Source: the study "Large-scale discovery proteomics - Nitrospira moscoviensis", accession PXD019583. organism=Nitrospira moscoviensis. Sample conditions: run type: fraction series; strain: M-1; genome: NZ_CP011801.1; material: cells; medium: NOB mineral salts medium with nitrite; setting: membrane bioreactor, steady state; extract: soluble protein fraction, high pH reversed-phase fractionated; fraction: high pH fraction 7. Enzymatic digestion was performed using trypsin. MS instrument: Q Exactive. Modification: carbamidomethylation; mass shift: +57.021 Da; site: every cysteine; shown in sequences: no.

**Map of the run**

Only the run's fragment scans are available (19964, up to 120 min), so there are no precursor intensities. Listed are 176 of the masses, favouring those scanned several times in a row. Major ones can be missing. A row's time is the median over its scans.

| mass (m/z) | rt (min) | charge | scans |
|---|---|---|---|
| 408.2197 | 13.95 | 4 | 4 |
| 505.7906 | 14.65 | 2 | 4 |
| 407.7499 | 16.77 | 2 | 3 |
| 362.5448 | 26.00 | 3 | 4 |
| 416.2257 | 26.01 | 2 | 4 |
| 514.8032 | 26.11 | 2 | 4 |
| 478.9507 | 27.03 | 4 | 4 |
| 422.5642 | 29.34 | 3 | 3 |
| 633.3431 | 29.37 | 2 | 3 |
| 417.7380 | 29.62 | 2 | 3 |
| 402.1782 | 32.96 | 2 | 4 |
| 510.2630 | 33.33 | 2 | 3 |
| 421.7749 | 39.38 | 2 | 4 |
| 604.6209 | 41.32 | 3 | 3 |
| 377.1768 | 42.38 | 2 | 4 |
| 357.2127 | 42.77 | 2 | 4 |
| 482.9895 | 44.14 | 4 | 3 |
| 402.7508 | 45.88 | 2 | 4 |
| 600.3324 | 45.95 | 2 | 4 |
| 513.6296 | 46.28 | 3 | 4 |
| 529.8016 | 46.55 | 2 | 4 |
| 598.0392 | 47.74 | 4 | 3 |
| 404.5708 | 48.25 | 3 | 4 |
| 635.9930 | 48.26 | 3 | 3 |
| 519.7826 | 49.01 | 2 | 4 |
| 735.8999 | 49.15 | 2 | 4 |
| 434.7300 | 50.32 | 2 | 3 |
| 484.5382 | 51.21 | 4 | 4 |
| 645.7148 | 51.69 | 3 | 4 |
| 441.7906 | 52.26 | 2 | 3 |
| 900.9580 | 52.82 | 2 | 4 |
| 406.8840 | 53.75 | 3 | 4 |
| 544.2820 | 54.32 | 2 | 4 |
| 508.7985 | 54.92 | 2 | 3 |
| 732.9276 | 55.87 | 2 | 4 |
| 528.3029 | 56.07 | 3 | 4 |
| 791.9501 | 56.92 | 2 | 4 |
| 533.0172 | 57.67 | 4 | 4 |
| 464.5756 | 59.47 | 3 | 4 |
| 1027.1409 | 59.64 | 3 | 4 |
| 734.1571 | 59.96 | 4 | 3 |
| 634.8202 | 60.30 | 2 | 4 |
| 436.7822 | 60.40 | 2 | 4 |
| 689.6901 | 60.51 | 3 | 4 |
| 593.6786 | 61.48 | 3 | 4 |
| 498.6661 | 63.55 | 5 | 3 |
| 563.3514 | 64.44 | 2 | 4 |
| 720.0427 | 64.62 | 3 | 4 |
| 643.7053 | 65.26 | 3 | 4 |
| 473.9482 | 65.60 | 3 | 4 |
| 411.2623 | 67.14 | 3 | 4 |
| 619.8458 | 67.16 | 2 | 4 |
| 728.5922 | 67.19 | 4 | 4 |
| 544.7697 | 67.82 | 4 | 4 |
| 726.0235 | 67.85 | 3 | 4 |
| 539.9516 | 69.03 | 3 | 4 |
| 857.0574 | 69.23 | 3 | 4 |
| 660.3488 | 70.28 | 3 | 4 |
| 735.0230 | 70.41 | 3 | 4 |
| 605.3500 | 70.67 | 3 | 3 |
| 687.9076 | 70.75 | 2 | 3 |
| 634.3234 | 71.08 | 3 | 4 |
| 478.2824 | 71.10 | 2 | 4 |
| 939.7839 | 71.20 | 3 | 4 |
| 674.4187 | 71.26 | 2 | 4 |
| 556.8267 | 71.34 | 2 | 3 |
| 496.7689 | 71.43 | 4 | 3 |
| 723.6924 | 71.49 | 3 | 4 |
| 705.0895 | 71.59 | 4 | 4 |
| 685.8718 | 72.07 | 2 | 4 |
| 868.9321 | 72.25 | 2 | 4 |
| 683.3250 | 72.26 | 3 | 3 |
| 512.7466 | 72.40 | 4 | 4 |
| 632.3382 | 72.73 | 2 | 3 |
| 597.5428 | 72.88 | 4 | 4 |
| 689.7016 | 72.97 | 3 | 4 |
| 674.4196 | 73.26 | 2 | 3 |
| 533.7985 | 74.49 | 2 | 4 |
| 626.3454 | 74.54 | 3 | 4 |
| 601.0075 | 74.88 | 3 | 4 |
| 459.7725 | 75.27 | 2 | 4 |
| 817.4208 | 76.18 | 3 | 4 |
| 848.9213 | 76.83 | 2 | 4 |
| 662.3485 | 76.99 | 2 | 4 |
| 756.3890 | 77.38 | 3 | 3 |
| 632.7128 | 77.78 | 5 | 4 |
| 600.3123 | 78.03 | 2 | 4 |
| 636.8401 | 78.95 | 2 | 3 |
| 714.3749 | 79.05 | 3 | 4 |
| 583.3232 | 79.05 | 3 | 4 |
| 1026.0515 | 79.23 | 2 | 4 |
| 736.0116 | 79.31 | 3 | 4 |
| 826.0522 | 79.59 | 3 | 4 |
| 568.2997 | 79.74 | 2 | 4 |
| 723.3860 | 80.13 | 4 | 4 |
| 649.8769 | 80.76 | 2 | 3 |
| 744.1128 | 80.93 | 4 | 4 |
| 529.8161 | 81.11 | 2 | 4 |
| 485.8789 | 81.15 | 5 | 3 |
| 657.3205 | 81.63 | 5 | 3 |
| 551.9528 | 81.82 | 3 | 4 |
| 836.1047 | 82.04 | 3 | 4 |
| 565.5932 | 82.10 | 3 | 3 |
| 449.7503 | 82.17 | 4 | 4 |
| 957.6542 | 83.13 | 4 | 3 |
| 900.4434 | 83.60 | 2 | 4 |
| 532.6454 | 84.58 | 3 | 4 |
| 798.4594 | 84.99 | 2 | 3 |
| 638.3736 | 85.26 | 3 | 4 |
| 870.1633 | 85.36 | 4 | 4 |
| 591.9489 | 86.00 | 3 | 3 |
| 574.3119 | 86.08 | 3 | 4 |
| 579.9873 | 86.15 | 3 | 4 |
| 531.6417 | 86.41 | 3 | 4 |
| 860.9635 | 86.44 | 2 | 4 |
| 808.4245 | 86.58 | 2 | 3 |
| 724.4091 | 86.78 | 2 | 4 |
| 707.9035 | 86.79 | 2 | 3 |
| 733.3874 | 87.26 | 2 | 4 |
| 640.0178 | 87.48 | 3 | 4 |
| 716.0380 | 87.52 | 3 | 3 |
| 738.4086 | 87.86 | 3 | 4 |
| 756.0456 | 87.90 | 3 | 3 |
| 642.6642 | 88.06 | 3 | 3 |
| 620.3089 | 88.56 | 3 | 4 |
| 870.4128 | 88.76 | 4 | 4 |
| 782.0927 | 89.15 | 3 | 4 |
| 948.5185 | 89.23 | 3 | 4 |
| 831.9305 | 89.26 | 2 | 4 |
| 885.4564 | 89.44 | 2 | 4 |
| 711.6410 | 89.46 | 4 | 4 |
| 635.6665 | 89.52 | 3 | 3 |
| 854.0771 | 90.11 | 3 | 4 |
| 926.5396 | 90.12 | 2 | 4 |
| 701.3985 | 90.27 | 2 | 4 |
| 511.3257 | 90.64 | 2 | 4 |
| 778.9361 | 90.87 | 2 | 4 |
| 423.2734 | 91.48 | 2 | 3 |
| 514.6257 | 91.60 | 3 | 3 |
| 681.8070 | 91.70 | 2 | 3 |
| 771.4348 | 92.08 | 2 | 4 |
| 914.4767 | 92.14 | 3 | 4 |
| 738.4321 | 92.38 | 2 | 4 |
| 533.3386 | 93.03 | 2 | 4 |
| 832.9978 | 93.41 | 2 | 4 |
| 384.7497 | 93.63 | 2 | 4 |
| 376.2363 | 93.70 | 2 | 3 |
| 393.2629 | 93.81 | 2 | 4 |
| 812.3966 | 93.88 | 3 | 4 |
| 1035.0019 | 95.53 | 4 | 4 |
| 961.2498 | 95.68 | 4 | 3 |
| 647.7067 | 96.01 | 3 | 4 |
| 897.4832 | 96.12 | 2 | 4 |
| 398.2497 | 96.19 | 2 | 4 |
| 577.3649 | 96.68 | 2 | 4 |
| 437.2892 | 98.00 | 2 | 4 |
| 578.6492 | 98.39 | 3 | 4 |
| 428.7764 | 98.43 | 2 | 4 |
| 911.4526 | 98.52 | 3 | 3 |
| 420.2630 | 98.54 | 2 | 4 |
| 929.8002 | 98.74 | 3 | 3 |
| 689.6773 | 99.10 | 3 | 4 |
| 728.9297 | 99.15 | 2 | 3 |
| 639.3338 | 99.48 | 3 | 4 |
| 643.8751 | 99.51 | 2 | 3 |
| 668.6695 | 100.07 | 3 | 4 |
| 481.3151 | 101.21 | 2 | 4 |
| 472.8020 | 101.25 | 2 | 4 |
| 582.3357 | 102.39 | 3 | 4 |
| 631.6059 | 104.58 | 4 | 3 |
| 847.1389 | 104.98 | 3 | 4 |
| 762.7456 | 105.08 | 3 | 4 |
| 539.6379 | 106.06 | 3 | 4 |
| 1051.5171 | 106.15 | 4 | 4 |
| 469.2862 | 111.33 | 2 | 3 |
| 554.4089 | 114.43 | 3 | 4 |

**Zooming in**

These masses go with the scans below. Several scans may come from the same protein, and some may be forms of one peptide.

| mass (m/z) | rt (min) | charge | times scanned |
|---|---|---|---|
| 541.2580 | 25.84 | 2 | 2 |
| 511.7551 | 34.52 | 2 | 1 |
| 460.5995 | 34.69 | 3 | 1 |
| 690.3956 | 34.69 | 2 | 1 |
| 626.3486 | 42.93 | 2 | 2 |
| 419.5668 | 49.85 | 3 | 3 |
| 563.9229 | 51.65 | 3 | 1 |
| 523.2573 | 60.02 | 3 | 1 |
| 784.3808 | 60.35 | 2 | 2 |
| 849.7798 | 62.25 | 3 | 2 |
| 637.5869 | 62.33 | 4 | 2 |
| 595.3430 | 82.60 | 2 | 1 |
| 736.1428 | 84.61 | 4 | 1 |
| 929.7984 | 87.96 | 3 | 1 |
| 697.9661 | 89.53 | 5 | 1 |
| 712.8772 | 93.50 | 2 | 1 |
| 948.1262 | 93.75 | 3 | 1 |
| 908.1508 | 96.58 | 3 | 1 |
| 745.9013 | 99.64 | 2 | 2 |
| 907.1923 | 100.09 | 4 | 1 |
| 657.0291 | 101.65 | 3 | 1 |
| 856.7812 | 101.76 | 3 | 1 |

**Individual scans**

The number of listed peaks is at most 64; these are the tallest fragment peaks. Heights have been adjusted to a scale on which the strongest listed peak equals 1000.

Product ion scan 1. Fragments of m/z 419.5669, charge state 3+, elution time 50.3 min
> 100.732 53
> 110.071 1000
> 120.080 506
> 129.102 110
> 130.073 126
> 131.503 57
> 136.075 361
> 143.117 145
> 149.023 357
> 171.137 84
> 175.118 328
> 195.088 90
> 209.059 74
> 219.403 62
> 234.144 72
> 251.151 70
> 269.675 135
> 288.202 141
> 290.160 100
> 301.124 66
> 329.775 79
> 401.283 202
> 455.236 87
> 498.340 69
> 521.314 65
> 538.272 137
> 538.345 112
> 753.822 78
Possible identities:
1) HGLFTYHLLR, 99%
Protein: Uncharacterized protein (NITMOv2_0744, A0A0K2G8B8)
Peak labels:
Imm-H	110.071
Imm-F	120.080
Imm-Y	136.075
y1	175.118
b2	195.088
int HL	251.151
y4(2+)	269.675
y2	288.202
b3-H2O	290.160
y3	401.283
b4	455.236
y4-NH3	521.314
b5-H2O	538.272
y4	538.345

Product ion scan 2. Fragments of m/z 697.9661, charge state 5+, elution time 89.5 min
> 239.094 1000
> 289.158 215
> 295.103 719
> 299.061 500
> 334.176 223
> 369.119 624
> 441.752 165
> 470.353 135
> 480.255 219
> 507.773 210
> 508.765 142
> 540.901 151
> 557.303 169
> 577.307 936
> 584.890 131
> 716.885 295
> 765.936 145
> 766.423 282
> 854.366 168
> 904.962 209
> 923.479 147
Possible identities:
1) KTDQPLPPHVTFAVFPTTEVEKDLAFPAYAR, 60%
Protein: DUF4136 domain-containing protein (NITMOv2_0893, A0A0K2G8P2), if the peptide is right
Peak labels:
y5(2+)	289.158
y4	480.255
b9(2+)	507.773
b10(2+)	557.303
y5	577.307
b13(2+)	716.885
b14(2+)	766.423

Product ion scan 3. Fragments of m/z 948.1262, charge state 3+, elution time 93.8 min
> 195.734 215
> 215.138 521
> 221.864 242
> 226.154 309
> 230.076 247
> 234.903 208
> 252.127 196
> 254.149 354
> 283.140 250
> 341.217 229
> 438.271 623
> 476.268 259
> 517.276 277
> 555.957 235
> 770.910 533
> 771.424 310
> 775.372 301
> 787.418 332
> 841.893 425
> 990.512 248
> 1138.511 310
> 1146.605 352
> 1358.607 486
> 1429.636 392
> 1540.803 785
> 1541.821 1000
Possible identities: unassigned

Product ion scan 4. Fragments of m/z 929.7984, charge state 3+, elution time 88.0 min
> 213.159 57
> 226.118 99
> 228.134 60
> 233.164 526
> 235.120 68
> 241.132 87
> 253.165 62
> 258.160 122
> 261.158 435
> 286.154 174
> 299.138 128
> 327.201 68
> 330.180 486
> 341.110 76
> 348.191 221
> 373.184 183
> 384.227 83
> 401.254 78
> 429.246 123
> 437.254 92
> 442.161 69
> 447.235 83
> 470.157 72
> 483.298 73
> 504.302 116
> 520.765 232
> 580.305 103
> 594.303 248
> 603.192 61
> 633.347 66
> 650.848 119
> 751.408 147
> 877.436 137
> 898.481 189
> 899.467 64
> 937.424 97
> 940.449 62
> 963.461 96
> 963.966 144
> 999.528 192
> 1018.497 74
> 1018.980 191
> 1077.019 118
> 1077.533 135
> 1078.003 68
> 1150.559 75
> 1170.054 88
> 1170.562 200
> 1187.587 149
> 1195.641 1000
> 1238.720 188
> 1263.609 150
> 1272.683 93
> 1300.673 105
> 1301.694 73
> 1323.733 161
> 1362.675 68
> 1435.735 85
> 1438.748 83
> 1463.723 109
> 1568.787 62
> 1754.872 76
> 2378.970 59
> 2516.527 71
Possible identities:
1) FLSVWVQGDGEEDKPVTFTNVYVR selected as M+2, 95%
Protein: Uncharacterized protein (NITMOv2_2395, A0A0K2GCX7)
Peak labels:
int VQ	228.134
a2	233.164
int VW-CO	258.160
b2	261.158
int VW	286.154
b3-H2O	330.180
b3	348.191
int SVW	373.184
b4-H2O	429.246
y3	437.254
b5	633.347
y6	751.408
y15(2+)	877.436
y7	898.481
b8-H2O	899.467
y17(2+)	963.461
y17(2+) iso1	963.966
y8	999.528
y18-H2O(2+)	1018.497
y18-NH3(2+)	1018.980
y19(2+)	1077.019
y20(2+)	1170.054
y20(2+) iso1	1170.562
y10	1195.641
y11	1323.733
y12	1438.748

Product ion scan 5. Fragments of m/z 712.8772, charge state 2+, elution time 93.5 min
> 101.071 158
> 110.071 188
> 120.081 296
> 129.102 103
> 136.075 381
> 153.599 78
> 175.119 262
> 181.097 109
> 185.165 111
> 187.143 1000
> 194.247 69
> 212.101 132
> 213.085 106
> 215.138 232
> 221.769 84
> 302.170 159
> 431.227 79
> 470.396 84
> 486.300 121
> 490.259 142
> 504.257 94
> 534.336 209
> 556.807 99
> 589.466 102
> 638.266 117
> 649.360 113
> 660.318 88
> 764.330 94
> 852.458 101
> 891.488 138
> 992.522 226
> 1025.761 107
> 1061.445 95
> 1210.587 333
Possible identities:
1) TISMTLEDVFLR, 99%
Protein: ABC-type transport system, ATPase component (NITMOv2_1175, A0A0K2G9F7)
Peak labels:
Imm-F	120.081
y1	175.119
a2	187.143
b2	215.138
b3	302.170
y4	534.336
y5	649.360
y7	891.488
y8	992.522
y10	1210.587

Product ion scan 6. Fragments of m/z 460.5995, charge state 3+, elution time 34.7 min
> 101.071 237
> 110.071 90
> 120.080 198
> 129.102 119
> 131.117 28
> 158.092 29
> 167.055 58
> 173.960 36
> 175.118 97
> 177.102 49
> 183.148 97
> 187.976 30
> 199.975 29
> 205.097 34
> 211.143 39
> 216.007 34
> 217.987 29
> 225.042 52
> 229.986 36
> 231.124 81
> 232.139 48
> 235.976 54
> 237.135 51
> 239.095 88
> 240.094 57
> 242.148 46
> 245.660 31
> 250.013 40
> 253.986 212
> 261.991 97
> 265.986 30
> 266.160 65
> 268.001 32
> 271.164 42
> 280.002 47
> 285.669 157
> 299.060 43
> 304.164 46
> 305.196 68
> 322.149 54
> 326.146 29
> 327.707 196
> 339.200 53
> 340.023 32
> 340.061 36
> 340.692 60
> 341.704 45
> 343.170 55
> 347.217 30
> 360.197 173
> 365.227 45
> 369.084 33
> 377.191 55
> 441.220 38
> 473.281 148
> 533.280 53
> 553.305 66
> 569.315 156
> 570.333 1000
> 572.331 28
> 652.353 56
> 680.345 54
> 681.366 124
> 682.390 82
Possible identities:
1) KHVGFLQPLQGR, 99%
Protein: Uncharacterized protein (NITMOv2_2395, A0A0K2GCX7)
Peak labels:
Imm-Q	101.071
Imm-H	110.071
Imm-F	120.080
y1-NH3	158.092
y1	175.118
int GF-CO	177.102
int PL-CO	183.148
int GF	205.097
int PL	211.143
y2	232.139
int HV	237.135
int LQ	242.148
b2	266.160
y5(2+)	285.669
int VGF	304.164
int LQP	339.200
b6(2+)	341.704
y3-NH3	343.170
b3-H2O	347.217
y3	360.197
b3	365.227
int HVGF	441.220
y4	473.281
y5-NH3	553.305
b5	569.315
y5	570.333
y6-NH3	681.366

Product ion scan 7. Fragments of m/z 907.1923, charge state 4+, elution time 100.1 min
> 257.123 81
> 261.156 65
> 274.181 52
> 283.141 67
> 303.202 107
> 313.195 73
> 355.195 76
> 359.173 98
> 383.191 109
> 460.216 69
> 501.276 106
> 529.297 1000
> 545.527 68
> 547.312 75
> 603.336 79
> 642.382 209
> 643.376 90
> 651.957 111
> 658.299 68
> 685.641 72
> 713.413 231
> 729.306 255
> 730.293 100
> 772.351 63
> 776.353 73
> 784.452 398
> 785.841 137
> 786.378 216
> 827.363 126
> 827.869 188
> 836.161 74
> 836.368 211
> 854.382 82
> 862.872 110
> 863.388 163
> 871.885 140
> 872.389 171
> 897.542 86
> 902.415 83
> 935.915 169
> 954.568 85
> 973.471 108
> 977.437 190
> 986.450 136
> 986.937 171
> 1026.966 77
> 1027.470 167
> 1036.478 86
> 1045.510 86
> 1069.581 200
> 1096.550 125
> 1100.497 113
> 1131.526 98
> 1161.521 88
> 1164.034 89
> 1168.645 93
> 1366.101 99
Possible identities:
1) VGRPHCFQCGEEITAQTVQQMVDGIAALPEGVK, 99%
Protein: UvrABC system protein A (uvrA, A0A0K2G7P1)
Peak labels:
int QQ	257.123
y3	303.202
b3	313.195
int QMV	359.173
int PEGV	383.191
y5	529.297
b5	547.312
y6	642.382
y7	713.413
b12(2+)	729.306
b20(3+)	776.353
y8	784.452
b13(2+)	785.841
b14-H2O(2+)	827.363
b14-NH3(2+)	827.869
b14(2+)	836.368
b15-H2O(2+)	862.872
b15-NH3(2+)	863.388
b15(2+)	871.885
b15(2+) iso1	872.389
y9	897.542
b16(2+)	935.915
y10	954.568
b17-H2O(2+)	977.437
b17(2+)	986.450
b18-H2O(2+)	1026.966
b18-NH3(2+)	1027.470
y11	1069.581
b20(2+)	1164.034
y12	1168.645

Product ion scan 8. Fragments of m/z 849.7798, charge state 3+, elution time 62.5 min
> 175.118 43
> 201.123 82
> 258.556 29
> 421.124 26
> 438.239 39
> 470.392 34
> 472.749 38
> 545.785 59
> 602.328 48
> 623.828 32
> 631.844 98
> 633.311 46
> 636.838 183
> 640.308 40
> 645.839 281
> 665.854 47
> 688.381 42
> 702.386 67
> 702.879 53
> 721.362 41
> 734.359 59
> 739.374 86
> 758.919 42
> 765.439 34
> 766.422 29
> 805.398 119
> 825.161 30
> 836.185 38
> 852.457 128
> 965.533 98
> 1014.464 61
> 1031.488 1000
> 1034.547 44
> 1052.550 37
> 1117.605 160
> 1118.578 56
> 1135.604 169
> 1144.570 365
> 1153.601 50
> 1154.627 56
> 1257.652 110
Possible identities:
1) SLAGSHSVILSTHILPEATAVCQR, 99%
Protein: ABC-type transport system, ATPase component (NITMOv2_1175, A0A0K2G9F7)
Peak labels:
y1	175.118
b2	201.123
y5	633.311
b13-H2O(2+)	636.838
b7	640.308
b13(2+)	645.839
b14(2+)	702.386
b8-H2O	721.362
y6	734.359
b8	739.374
b15(2+)	758.919
y7	805.398
b9	852.457
b10	965.533
y9-NH3	1014.464
y9	1031.488
b11-H2O	1034.547
b11	1052.550
b12-H2O	1135.604
y10	1144.570
b12	1153.601
y11	1257.652

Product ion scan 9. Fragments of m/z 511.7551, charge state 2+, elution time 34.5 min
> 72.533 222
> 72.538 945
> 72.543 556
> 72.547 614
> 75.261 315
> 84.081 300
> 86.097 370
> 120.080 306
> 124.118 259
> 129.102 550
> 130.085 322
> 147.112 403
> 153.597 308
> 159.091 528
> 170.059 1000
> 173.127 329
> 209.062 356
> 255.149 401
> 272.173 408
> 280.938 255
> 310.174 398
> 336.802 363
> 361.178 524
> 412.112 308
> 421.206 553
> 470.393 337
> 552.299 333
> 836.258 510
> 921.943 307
Possible identities: none found

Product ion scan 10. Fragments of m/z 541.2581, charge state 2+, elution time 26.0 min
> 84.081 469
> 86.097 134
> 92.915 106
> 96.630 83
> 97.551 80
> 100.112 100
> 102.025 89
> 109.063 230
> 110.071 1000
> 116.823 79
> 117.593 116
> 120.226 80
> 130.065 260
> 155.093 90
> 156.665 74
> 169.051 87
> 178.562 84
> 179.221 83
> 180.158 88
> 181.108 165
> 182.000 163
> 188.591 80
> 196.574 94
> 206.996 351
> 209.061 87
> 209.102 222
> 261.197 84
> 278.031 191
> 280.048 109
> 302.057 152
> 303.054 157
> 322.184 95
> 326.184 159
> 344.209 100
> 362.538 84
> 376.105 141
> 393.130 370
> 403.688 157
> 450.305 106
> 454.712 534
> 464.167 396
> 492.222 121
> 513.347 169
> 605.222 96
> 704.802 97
Possible identities: unidentified

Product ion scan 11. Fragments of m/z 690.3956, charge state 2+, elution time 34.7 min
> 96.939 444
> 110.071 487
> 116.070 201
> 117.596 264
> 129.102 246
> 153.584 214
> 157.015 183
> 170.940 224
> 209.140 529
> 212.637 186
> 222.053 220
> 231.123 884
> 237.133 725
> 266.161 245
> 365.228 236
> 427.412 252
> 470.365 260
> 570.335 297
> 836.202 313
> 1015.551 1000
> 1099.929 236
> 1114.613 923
The same neutral mass as scan 6, in a different charge state and at about the same time. Shared peaks include that scan's b2, b3 and y5.
Possible identities:
1) KHVGFLQPLQGR, 90%
Protein: Uncharacterized protein (NITMOv2_2395, A0A0K2GCX7)
Peak labels:
Imm-H	110.071
b2	266.161
b3	365.228
y5	570.335
y9	1015.551

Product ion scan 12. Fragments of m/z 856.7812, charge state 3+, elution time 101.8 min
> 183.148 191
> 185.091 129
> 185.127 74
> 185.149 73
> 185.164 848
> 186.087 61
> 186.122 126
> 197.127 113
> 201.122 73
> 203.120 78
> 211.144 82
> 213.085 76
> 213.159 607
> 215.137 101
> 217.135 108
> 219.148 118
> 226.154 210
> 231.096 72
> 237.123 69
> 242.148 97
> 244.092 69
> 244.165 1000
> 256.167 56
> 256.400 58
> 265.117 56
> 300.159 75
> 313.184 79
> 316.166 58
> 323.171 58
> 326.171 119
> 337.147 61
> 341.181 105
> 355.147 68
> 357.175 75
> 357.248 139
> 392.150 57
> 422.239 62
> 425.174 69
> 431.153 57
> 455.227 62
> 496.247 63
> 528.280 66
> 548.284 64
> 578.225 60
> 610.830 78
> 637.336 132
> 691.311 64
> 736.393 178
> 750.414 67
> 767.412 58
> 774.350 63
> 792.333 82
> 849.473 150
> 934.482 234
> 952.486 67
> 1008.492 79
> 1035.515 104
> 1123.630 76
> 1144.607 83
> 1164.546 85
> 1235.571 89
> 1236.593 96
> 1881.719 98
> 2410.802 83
Possible identities:
1) VLVDTHALKQDLAETFDEWLPK, 99%
Protein: Uncharacterized protein (NITMOv2_0744, A0A0K2G8B8)
Peak labels:
int LP-CO	183.148
int AL	185.127
a2	185.164
int LP	211.144
int ET-H2O	213.085
b2	213.159
y2-H2O	226.154
int ET	231.096
int QD	244.092
y2	244.165
int QDL	357.175
y3	357.248
int DTHA	425.174
int DEW	431.153
int FDEW	578.225
b11(2+)	610.830
b7	736.393
b14(2+)	767.412
b8	849.473
y16(2+)	952.486
y8	1035.515
y9	1164.546
y10	1235.571

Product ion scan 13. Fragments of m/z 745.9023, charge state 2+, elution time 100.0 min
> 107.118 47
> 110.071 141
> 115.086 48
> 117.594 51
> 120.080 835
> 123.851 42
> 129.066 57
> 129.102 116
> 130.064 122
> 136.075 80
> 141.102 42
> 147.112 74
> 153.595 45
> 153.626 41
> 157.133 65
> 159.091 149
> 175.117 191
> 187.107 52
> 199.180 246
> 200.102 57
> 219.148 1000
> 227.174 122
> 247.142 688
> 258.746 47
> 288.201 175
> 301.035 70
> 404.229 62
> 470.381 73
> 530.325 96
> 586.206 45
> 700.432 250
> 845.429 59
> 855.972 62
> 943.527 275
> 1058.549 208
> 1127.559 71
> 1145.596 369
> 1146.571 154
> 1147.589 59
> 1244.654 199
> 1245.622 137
Possible identities:
1) FVVSN[Deamidated]GWGLLELR, 99%
Protein: ABC-type transport system, ATPase component (NITMOv2_1175, A0A0K2G9F7)
Peak labels:
Imm-F	120.080
Imm-W	159.091
y1	175.117
int VS	187.107
int LL-CO	199.180
a2	219.148
int LL	227.174
b2	247.142
y2	288.201
y4	530.325
y6	700.432
y8	943.527
y9	1058.549
y10	1145.596
y11	1244.654

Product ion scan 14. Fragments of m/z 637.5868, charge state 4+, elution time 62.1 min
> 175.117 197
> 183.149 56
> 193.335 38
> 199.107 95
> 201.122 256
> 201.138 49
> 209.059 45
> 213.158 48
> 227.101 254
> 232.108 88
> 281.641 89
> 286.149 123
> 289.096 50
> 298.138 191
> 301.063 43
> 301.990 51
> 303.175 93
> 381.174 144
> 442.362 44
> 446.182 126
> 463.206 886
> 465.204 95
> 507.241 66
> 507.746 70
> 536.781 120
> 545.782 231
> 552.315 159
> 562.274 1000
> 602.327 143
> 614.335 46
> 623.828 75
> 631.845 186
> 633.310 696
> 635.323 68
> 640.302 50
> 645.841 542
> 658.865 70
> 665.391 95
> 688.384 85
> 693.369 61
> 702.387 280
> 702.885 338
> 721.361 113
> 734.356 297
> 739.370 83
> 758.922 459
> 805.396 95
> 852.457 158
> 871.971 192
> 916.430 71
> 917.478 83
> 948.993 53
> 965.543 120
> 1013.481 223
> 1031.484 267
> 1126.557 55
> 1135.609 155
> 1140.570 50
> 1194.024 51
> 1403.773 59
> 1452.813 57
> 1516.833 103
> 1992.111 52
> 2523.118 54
The same neutral mass as scan 8, at another charge and at about the same time. Shared peaks include that scan's b13(2+), b14(2+), b15(2+), y1, y5, y6, y7 and y9.
Possible identities:
1) SLAGSHSVILSTHILPEATAVCQR, 99%
Protein: ABC-type transport system, ATPase component (NITMOv2_1175, A0A0K2G9F7)
Peak labels:
y1	175.117
int PE-CO	199.107
b2	201.122
int VI	213.158
int PE	227.101
y3(2+)	232.108
y4(2+)	281.641
y2-NH3	286.149
int CQ	289.096
int PEA	298.138
y2	303.175
y3-NH3	446.182
y3	463.206
y9-H2O(2+)	507.241
y9-H2O(2+) iso1	507.746
y4	562.274
y5	633.310
b7	640.302
b13(2+)	645.841
b14-H2O(2+)	693.369
b14(2+)	702.387
b14(2+) iso1	702.885
b8-H2O	721.361
y6	734.356
b8	739.370
b15(2+)	758.922
y7	805.396
b9	852.457
b17(2+)	871.971
y8-H2O	916.430
b10	965.543
y9-H2O	1013.481
y9	1031.484
y10-H2O	1126.557
b12-H2O	1135.609
b14	1403.773
b15	1516.833

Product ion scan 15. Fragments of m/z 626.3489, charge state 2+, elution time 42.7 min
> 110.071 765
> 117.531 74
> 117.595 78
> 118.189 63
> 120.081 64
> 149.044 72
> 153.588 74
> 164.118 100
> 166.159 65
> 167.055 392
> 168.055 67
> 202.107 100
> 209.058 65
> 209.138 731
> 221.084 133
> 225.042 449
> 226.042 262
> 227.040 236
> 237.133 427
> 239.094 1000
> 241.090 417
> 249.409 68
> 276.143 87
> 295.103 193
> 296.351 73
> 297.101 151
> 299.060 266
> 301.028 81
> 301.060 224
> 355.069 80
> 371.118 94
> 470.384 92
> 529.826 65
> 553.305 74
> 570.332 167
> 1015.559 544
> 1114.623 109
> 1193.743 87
Against scan 11, the neutral mass is about 128.09 Da lighter. Shared peaks include scan 11's y5 and y9. Shifted by that mass: that scan's b3 to 237.133 (b2 here).
Possible identities:
1) HVGFLQPLQGR, 90%
Protein: Uncharacterized protein (NITMOv2_2395, A0A0K2GCX7)
Peak labels:
Imm-H	110.071
Imm-F	120.081
a2	209.138
b2	237.133
b3-H2O	276.143
y5-NH3	553.305
y5	570.332
y9	1015.559
y10	1114.623

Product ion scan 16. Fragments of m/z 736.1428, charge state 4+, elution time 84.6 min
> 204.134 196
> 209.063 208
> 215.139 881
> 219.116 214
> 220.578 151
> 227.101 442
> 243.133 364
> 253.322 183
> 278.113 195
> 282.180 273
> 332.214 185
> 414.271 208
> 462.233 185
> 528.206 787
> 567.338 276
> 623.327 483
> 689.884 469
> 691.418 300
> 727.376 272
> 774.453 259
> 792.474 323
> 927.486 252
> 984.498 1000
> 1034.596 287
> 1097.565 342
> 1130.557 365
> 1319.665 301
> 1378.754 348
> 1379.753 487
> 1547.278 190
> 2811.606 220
Possible identities:
1) LEPVRQPLTPEWDPALIGTVCHAALR selected as M+2, 90%
Protein: PD-(D/E)XK endonuclease-like domain-containing protein (NITMOv2_2265, A0A0K2GCJ3)
Peak labels:
a2	215.139
b2	243.133
int PAL	282.180
int PEWD	528.206
y5	567.338
y13(2+)	689.884
y6	727.376
y8	927.486
y9	984.498
b9	1034.596
y13	1378.754
y13 iso1	1379.753

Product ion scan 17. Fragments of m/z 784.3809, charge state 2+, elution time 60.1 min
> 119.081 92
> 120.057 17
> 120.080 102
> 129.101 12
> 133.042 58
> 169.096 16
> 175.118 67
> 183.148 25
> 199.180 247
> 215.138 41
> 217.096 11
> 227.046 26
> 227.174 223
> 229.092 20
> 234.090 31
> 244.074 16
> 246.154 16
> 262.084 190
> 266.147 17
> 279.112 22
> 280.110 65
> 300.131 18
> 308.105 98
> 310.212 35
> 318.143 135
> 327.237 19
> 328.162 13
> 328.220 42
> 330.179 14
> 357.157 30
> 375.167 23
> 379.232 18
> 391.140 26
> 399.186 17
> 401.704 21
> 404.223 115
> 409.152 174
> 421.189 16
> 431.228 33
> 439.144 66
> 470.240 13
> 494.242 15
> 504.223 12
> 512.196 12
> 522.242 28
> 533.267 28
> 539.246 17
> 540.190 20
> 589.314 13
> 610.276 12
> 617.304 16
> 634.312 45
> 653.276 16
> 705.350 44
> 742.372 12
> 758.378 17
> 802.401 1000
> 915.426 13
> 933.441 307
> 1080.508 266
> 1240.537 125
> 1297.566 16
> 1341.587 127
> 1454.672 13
Possible identities:
1) ILTCFMPATEGTAR, 99%
Protein: ABC-type transport system, ATPase component (NITMOv2_1175, A0A0K2G9F7)
Peak labels:
Imm-F	120.080
Imm-C(cam)	133.042
int PA	169.096
y1	175.118
a2	199.180
int LT	215.138
b2	227.174
int TC-CO	234.090
int TC-H2O	244.074
y2	246.154
int TC	262.084
int FM	279.112
int CF-CO	280.110
int CF	308.105
b3-H2O	310.212
b3	328.220
y3-NH3	330.179
int LTC-H2O	357.157
int LTC	375.167
int TCF-H2O	391.140
int PATE	399.186
y8(2+)	401.704
y4	404.223
int TCF	409.152
int CFM	439.144
b4-H2O	470.240
y5	533.267
int TCFM	540.190
b5-H2O	617.304
y6	634.312
y7	705.350
y8	802.401
y9-H2O	915.426
y9	933.441
y10	1080.508
y11	1240.537
y12	1341.587
y13	1454.672

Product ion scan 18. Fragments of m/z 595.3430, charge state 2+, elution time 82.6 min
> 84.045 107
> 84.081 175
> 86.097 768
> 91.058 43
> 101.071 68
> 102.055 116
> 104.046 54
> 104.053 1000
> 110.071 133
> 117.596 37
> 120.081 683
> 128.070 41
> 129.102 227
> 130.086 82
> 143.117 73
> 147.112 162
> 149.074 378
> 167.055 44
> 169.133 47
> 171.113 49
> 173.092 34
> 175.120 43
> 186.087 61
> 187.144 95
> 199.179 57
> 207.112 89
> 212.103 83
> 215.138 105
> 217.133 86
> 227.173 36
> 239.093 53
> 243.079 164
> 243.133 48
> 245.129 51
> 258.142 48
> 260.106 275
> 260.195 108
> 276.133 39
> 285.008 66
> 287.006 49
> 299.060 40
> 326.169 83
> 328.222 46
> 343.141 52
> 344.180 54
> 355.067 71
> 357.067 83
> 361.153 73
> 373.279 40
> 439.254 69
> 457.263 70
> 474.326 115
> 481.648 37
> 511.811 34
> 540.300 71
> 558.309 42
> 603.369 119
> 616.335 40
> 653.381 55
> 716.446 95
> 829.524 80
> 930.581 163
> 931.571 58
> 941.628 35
Possible identities:
1) MQTLIETLLK, 99%
Protein: NADH-quinone oxidoreductase, subunits C and D (nuoCD, A0A0K2G8R0)
Peak labels:
Imm-E-H2O	84.045
Imm-K-NH3	84.081
Imm-L/I	86.097
Imm-Q	101.071
Imm-E	102.055
Imm-M	104.053
y1-H2O	129.102
y1-NH3	130.086
y1	147.112
int TL-CO	187.144
int LI-CO	199.179
int TL	215.138
int LI	227.173
b2-NH3	243.079
int IE	243.133
b2	260.106
y2	260.195
int IET-H2O	326.169
int TLI	328.222
b3-H2O	343.141
int IET	344.180
b3	361.153
y3	373.279
int TLIE	457.263
y4	474.326
y5	603.369
y6	716.446
y8	930.581

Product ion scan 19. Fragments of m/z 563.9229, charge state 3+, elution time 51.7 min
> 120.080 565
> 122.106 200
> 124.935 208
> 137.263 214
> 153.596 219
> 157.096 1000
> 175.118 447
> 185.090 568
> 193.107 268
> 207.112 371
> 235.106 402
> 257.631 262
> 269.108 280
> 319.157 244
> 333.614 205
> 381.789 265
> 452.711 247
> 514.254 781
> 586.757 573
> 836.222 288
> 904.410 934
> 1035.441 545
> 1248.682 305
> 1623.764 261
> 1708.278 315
Possible identities:
1) SPSFVHMGAFDHMAR, 90%
Protein: NADH-quinone oxidoreductase, subunits C and D (nuoCD, A0A0K2G8R0)
Peak labels:
Imm-F	120.080
a2	157.096
y1	175.118
b2	185.090
int SF-CO	207.112
int SF	235.106
y4(2+)	257.631
int HM	269.108
b6-H2O(2+)	319.157
y8(2+)	452.711
y4	514.254
y10(2+)	586.757
y8	904.410
y9	1035.441

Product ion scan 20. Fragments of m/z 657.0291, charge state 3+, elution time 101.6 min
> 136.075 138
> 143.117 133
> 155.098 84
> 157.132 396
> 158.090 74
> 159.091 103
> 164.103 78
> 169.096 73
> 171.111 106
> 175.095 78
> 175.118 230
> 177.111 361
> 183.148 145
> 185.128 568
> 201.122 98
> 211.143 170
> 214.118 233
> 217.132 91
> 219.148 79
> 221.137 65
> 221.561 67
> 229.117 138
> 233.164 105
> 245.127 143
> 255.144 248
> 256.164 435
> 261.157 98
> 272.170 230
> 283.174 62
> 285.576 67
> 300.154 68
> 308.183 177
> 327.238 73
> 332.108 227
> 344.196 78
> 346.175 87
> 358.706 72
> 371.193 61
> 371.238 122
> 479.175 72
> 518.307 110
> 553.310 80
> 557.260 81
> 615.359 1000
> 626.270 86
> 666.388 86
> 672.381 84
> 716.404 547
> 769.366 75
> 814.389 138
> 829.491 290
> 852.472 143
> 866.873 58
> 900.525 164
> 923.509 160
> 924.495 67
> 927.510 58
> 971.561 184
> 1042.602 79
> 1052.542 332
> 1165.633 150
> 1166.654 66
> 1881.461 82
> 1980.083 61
Possible identities:
1) ALAVGTADDLAAAITPFVPR, 99%
Protein: PD-(D/E)XK endonuclease-like domain-containing protein (NITMOv2_2265, A0A0K2GCJ3)
Peak labels:
int AV-CO	143.117
a2	157.132
y1-NH3	158.090
int AV	171.111
y1	175.118
b2	185.128
int DL-CO	201.122
int AAA	214.118
int PF-CO	217.132
int DL	229.117
int PF	245.127
y2-NH3	255.144
b3	256.164
y2	272.170
int DLA	300.154
y5(2+)	308.183
int PFV	344.196
int TPF	346.175
y6(2+)	358.706
int DLAA	371.193
y3	371.238
y4	518.307
y5	615.359
y6	716.404
b9	814.389
y7	829.491
y8	900.525
y9	971.561
y10	1042.602

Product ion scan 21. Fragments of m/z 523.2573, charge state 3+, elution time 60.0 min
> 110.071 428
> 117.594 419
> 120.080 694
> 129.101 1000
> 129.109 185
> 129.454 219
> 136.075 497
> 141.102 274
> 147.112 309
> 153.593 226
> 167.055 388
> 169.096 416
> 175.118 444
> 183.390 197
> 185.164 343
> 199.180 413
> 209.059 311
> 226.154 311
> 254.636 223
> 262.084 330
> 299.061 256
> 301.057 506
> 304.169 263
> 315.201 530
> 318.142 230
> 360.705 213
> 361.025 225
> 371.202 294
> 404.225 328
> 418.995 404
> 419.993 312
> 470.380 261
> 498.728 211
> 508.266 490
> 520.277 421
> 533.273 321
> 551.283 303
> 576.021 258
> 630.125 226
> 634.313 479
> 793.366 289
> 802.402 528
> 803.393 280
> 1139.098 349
Same neutral mass as scan 17, at another charge and at about the same time. Recurring here: scan 17's y1, y4, y6 and y8.
Possible identities:
1) ILTCFMPATEGTAR, 90%
Protein: ABC-type transport system, ATPase component (NITMOv2_1175, A0A0K2G9F7)
Peak labels:
Imm-F	120.080
y1	175.118
a2	199.180
y4	404.225
y6	634.313
y8	802.402

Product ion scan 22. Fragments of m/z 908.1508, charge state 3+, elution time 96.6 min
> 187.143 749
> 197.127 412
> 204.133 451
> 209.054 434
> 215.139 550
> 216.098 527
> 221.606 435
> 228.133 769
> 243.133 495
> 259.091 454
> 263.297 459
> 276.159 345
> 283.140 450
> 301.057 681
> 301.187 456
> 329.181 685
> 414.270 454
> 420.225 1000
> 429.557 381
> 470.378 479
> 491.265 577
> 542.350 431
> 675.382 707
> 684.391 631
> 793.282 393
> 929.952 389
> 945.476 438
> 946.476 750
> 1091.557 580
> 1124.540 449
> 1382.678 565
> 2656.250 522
Possible identities:
1) LTGGLVGVLTEDGKTQLYSDALACIK, 90%
Protein: UvrABC system protein A (uvrA, A0A0K2G7P1)
Peak labels:
a2	187.143
b2-H2O	197.127
b2	215.139
int TGG	216.098
int GGL	228.133
a4	301.187
b4	329.181
y3	420.225
y4	491.265
y6	675.382
y20(2+)	1091.557
y12	1382.678

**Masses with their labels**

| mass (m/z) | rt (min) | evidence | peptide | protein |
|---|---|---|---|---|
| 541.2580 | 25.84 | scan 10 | unlabelled | - |
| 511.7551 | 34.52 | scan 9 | unlabelled | - |
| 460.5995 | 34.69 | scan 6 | KHVGFLQPLQGR | Uncharacterized protein (A0A0K2GCX7) |
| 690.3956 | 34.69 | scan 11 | KHVGFLQPLQGR | Uncharacterized protein (A0A0K2GCX7) |
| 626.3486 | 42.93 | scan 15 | HVGFLQPLQGR | Uncharacterized protein (A0A0K2GCX7) |
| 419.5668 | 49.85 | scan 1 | HGLFTYHLLR | Uncharacterized protein (A0A0K2G8B8) |
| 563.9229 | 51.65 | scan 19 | SPSFVHMGAFDHMAR | nuoCD |
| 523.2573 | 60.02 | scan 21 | ILTCFMPATEGTAR | ABC-type transport system, ATPase component (A0A0K2G9F7) |
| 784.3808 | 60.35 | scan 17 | ILTCFMPATEGTAR | ABC-type transport system, ATPase component (A0A0K2G9F7) |
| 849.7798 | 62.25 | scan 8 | SLAGSHSVILSTHILPEATAVCQR | ABC-type transport system, ATPase component (A0A0K2G9F7) |
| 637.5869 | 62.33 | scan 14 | SLAGSHSVILSTHILPEATAVCQR | ABC-type transport system, ATPase component (A0A0K2G9F7) |
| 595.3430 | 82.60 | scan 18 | MQTLIETLLK | nuoCD |
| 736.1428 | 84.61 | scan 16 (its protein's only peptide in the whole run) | LEPVRQPLTPEWDPALIGTVCHAALR selected as M+2 | PD-(D/E)XK endonuclease-like domain-containing protein (A0A0K2GCJ3) (rests on one peptide) |
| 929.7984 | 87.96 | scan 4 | FLSVWVQGDGEEDKPVTFTNVYVR selected as M+2 | Uncharacterized protein (A0A0K2GCX7) |
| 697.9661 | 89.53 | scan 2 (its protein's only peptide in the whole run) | KTDQPLPPHVTFAVFPTTEVEKDLAFPAYAR (uncertain) | DUF4136 domain-containing protein (A0A0K2G8P2), if the peptide is right (rests on one peptide) |
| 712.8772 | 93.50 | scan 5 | TISMTLEDVFLR | ABC-type transport system, ATPase component (A0A0K2G9F7) |
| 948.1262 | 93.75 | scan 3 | unlabelled | - |
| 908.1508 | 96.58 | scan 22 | LTGGLVGVLTEDGKTQLYSDALACIK | uvrA |
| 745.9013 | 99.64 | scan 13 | FVVSN[Deamidated]GWGLLELR | ABC-type transport system, ATPase component (A0A0K2G9F7) |
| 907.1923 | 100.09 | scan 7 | VGRPHCFQCGEEITAQTVQQMVDGIAALPEGVK | uvrA |
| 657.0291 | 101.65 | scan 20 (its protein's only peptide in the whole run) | ALAVGTADDLAAAITPFVPR | PD-(D/E)XK endonuclease-like domain-containing protein (A0A0K2GCJ3) (rests on one peptide) |
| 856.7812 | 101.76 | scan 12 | VLVDTHALKQDLAETFDEWLPK | Uncharacterized protein (A0A0K2G8B8) |

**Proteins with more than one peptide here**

- Scans 1 and 12: 2 peptides of Uncharacterized protein (NITMOv2_0744, A0A0K2G8B8). These scans cover residues 435-456 and 569-578 of its 666 residues.
- Scans 4, 6, 11 and 15: 3 peptides of Uncharacterized protein (NITMOv2_2395, A0A0K2GCX7). These scans cover residues 41-64 and 72-83 of its 125 residues.
- Scans 5, 8, 13, 14, 17 and 21: 4 peptides of ABC-type transport system, ATPase component (NITMOv2_1175, A0A0K2G9F7). These scans cover residues 46-59, 177-200 and 278-302 of its 331 residues.
- Scans 7 and 22: 2 peptides of UvrABC system protein A (uvrA, A0A0K2G7P1). These scans cover residues 116-148 and 230-255 of its 836 residues.
- Scans 16 and 20: 2 peptides of PD-(D/E)XK endonuclease-like domain-containing protein (NITMOv2_2265, A0A0K2GCJ3). These scans cover residues 173-192 and 773-798 of its 1059 residues.
- Scans 18 and 19: 2 peptides of NADH-quinone oxidoreductase, subunits C and D (nuoCD, A0A0K2G8R0). These scans cover residues 1-10 and 546-560 of its 583 residues.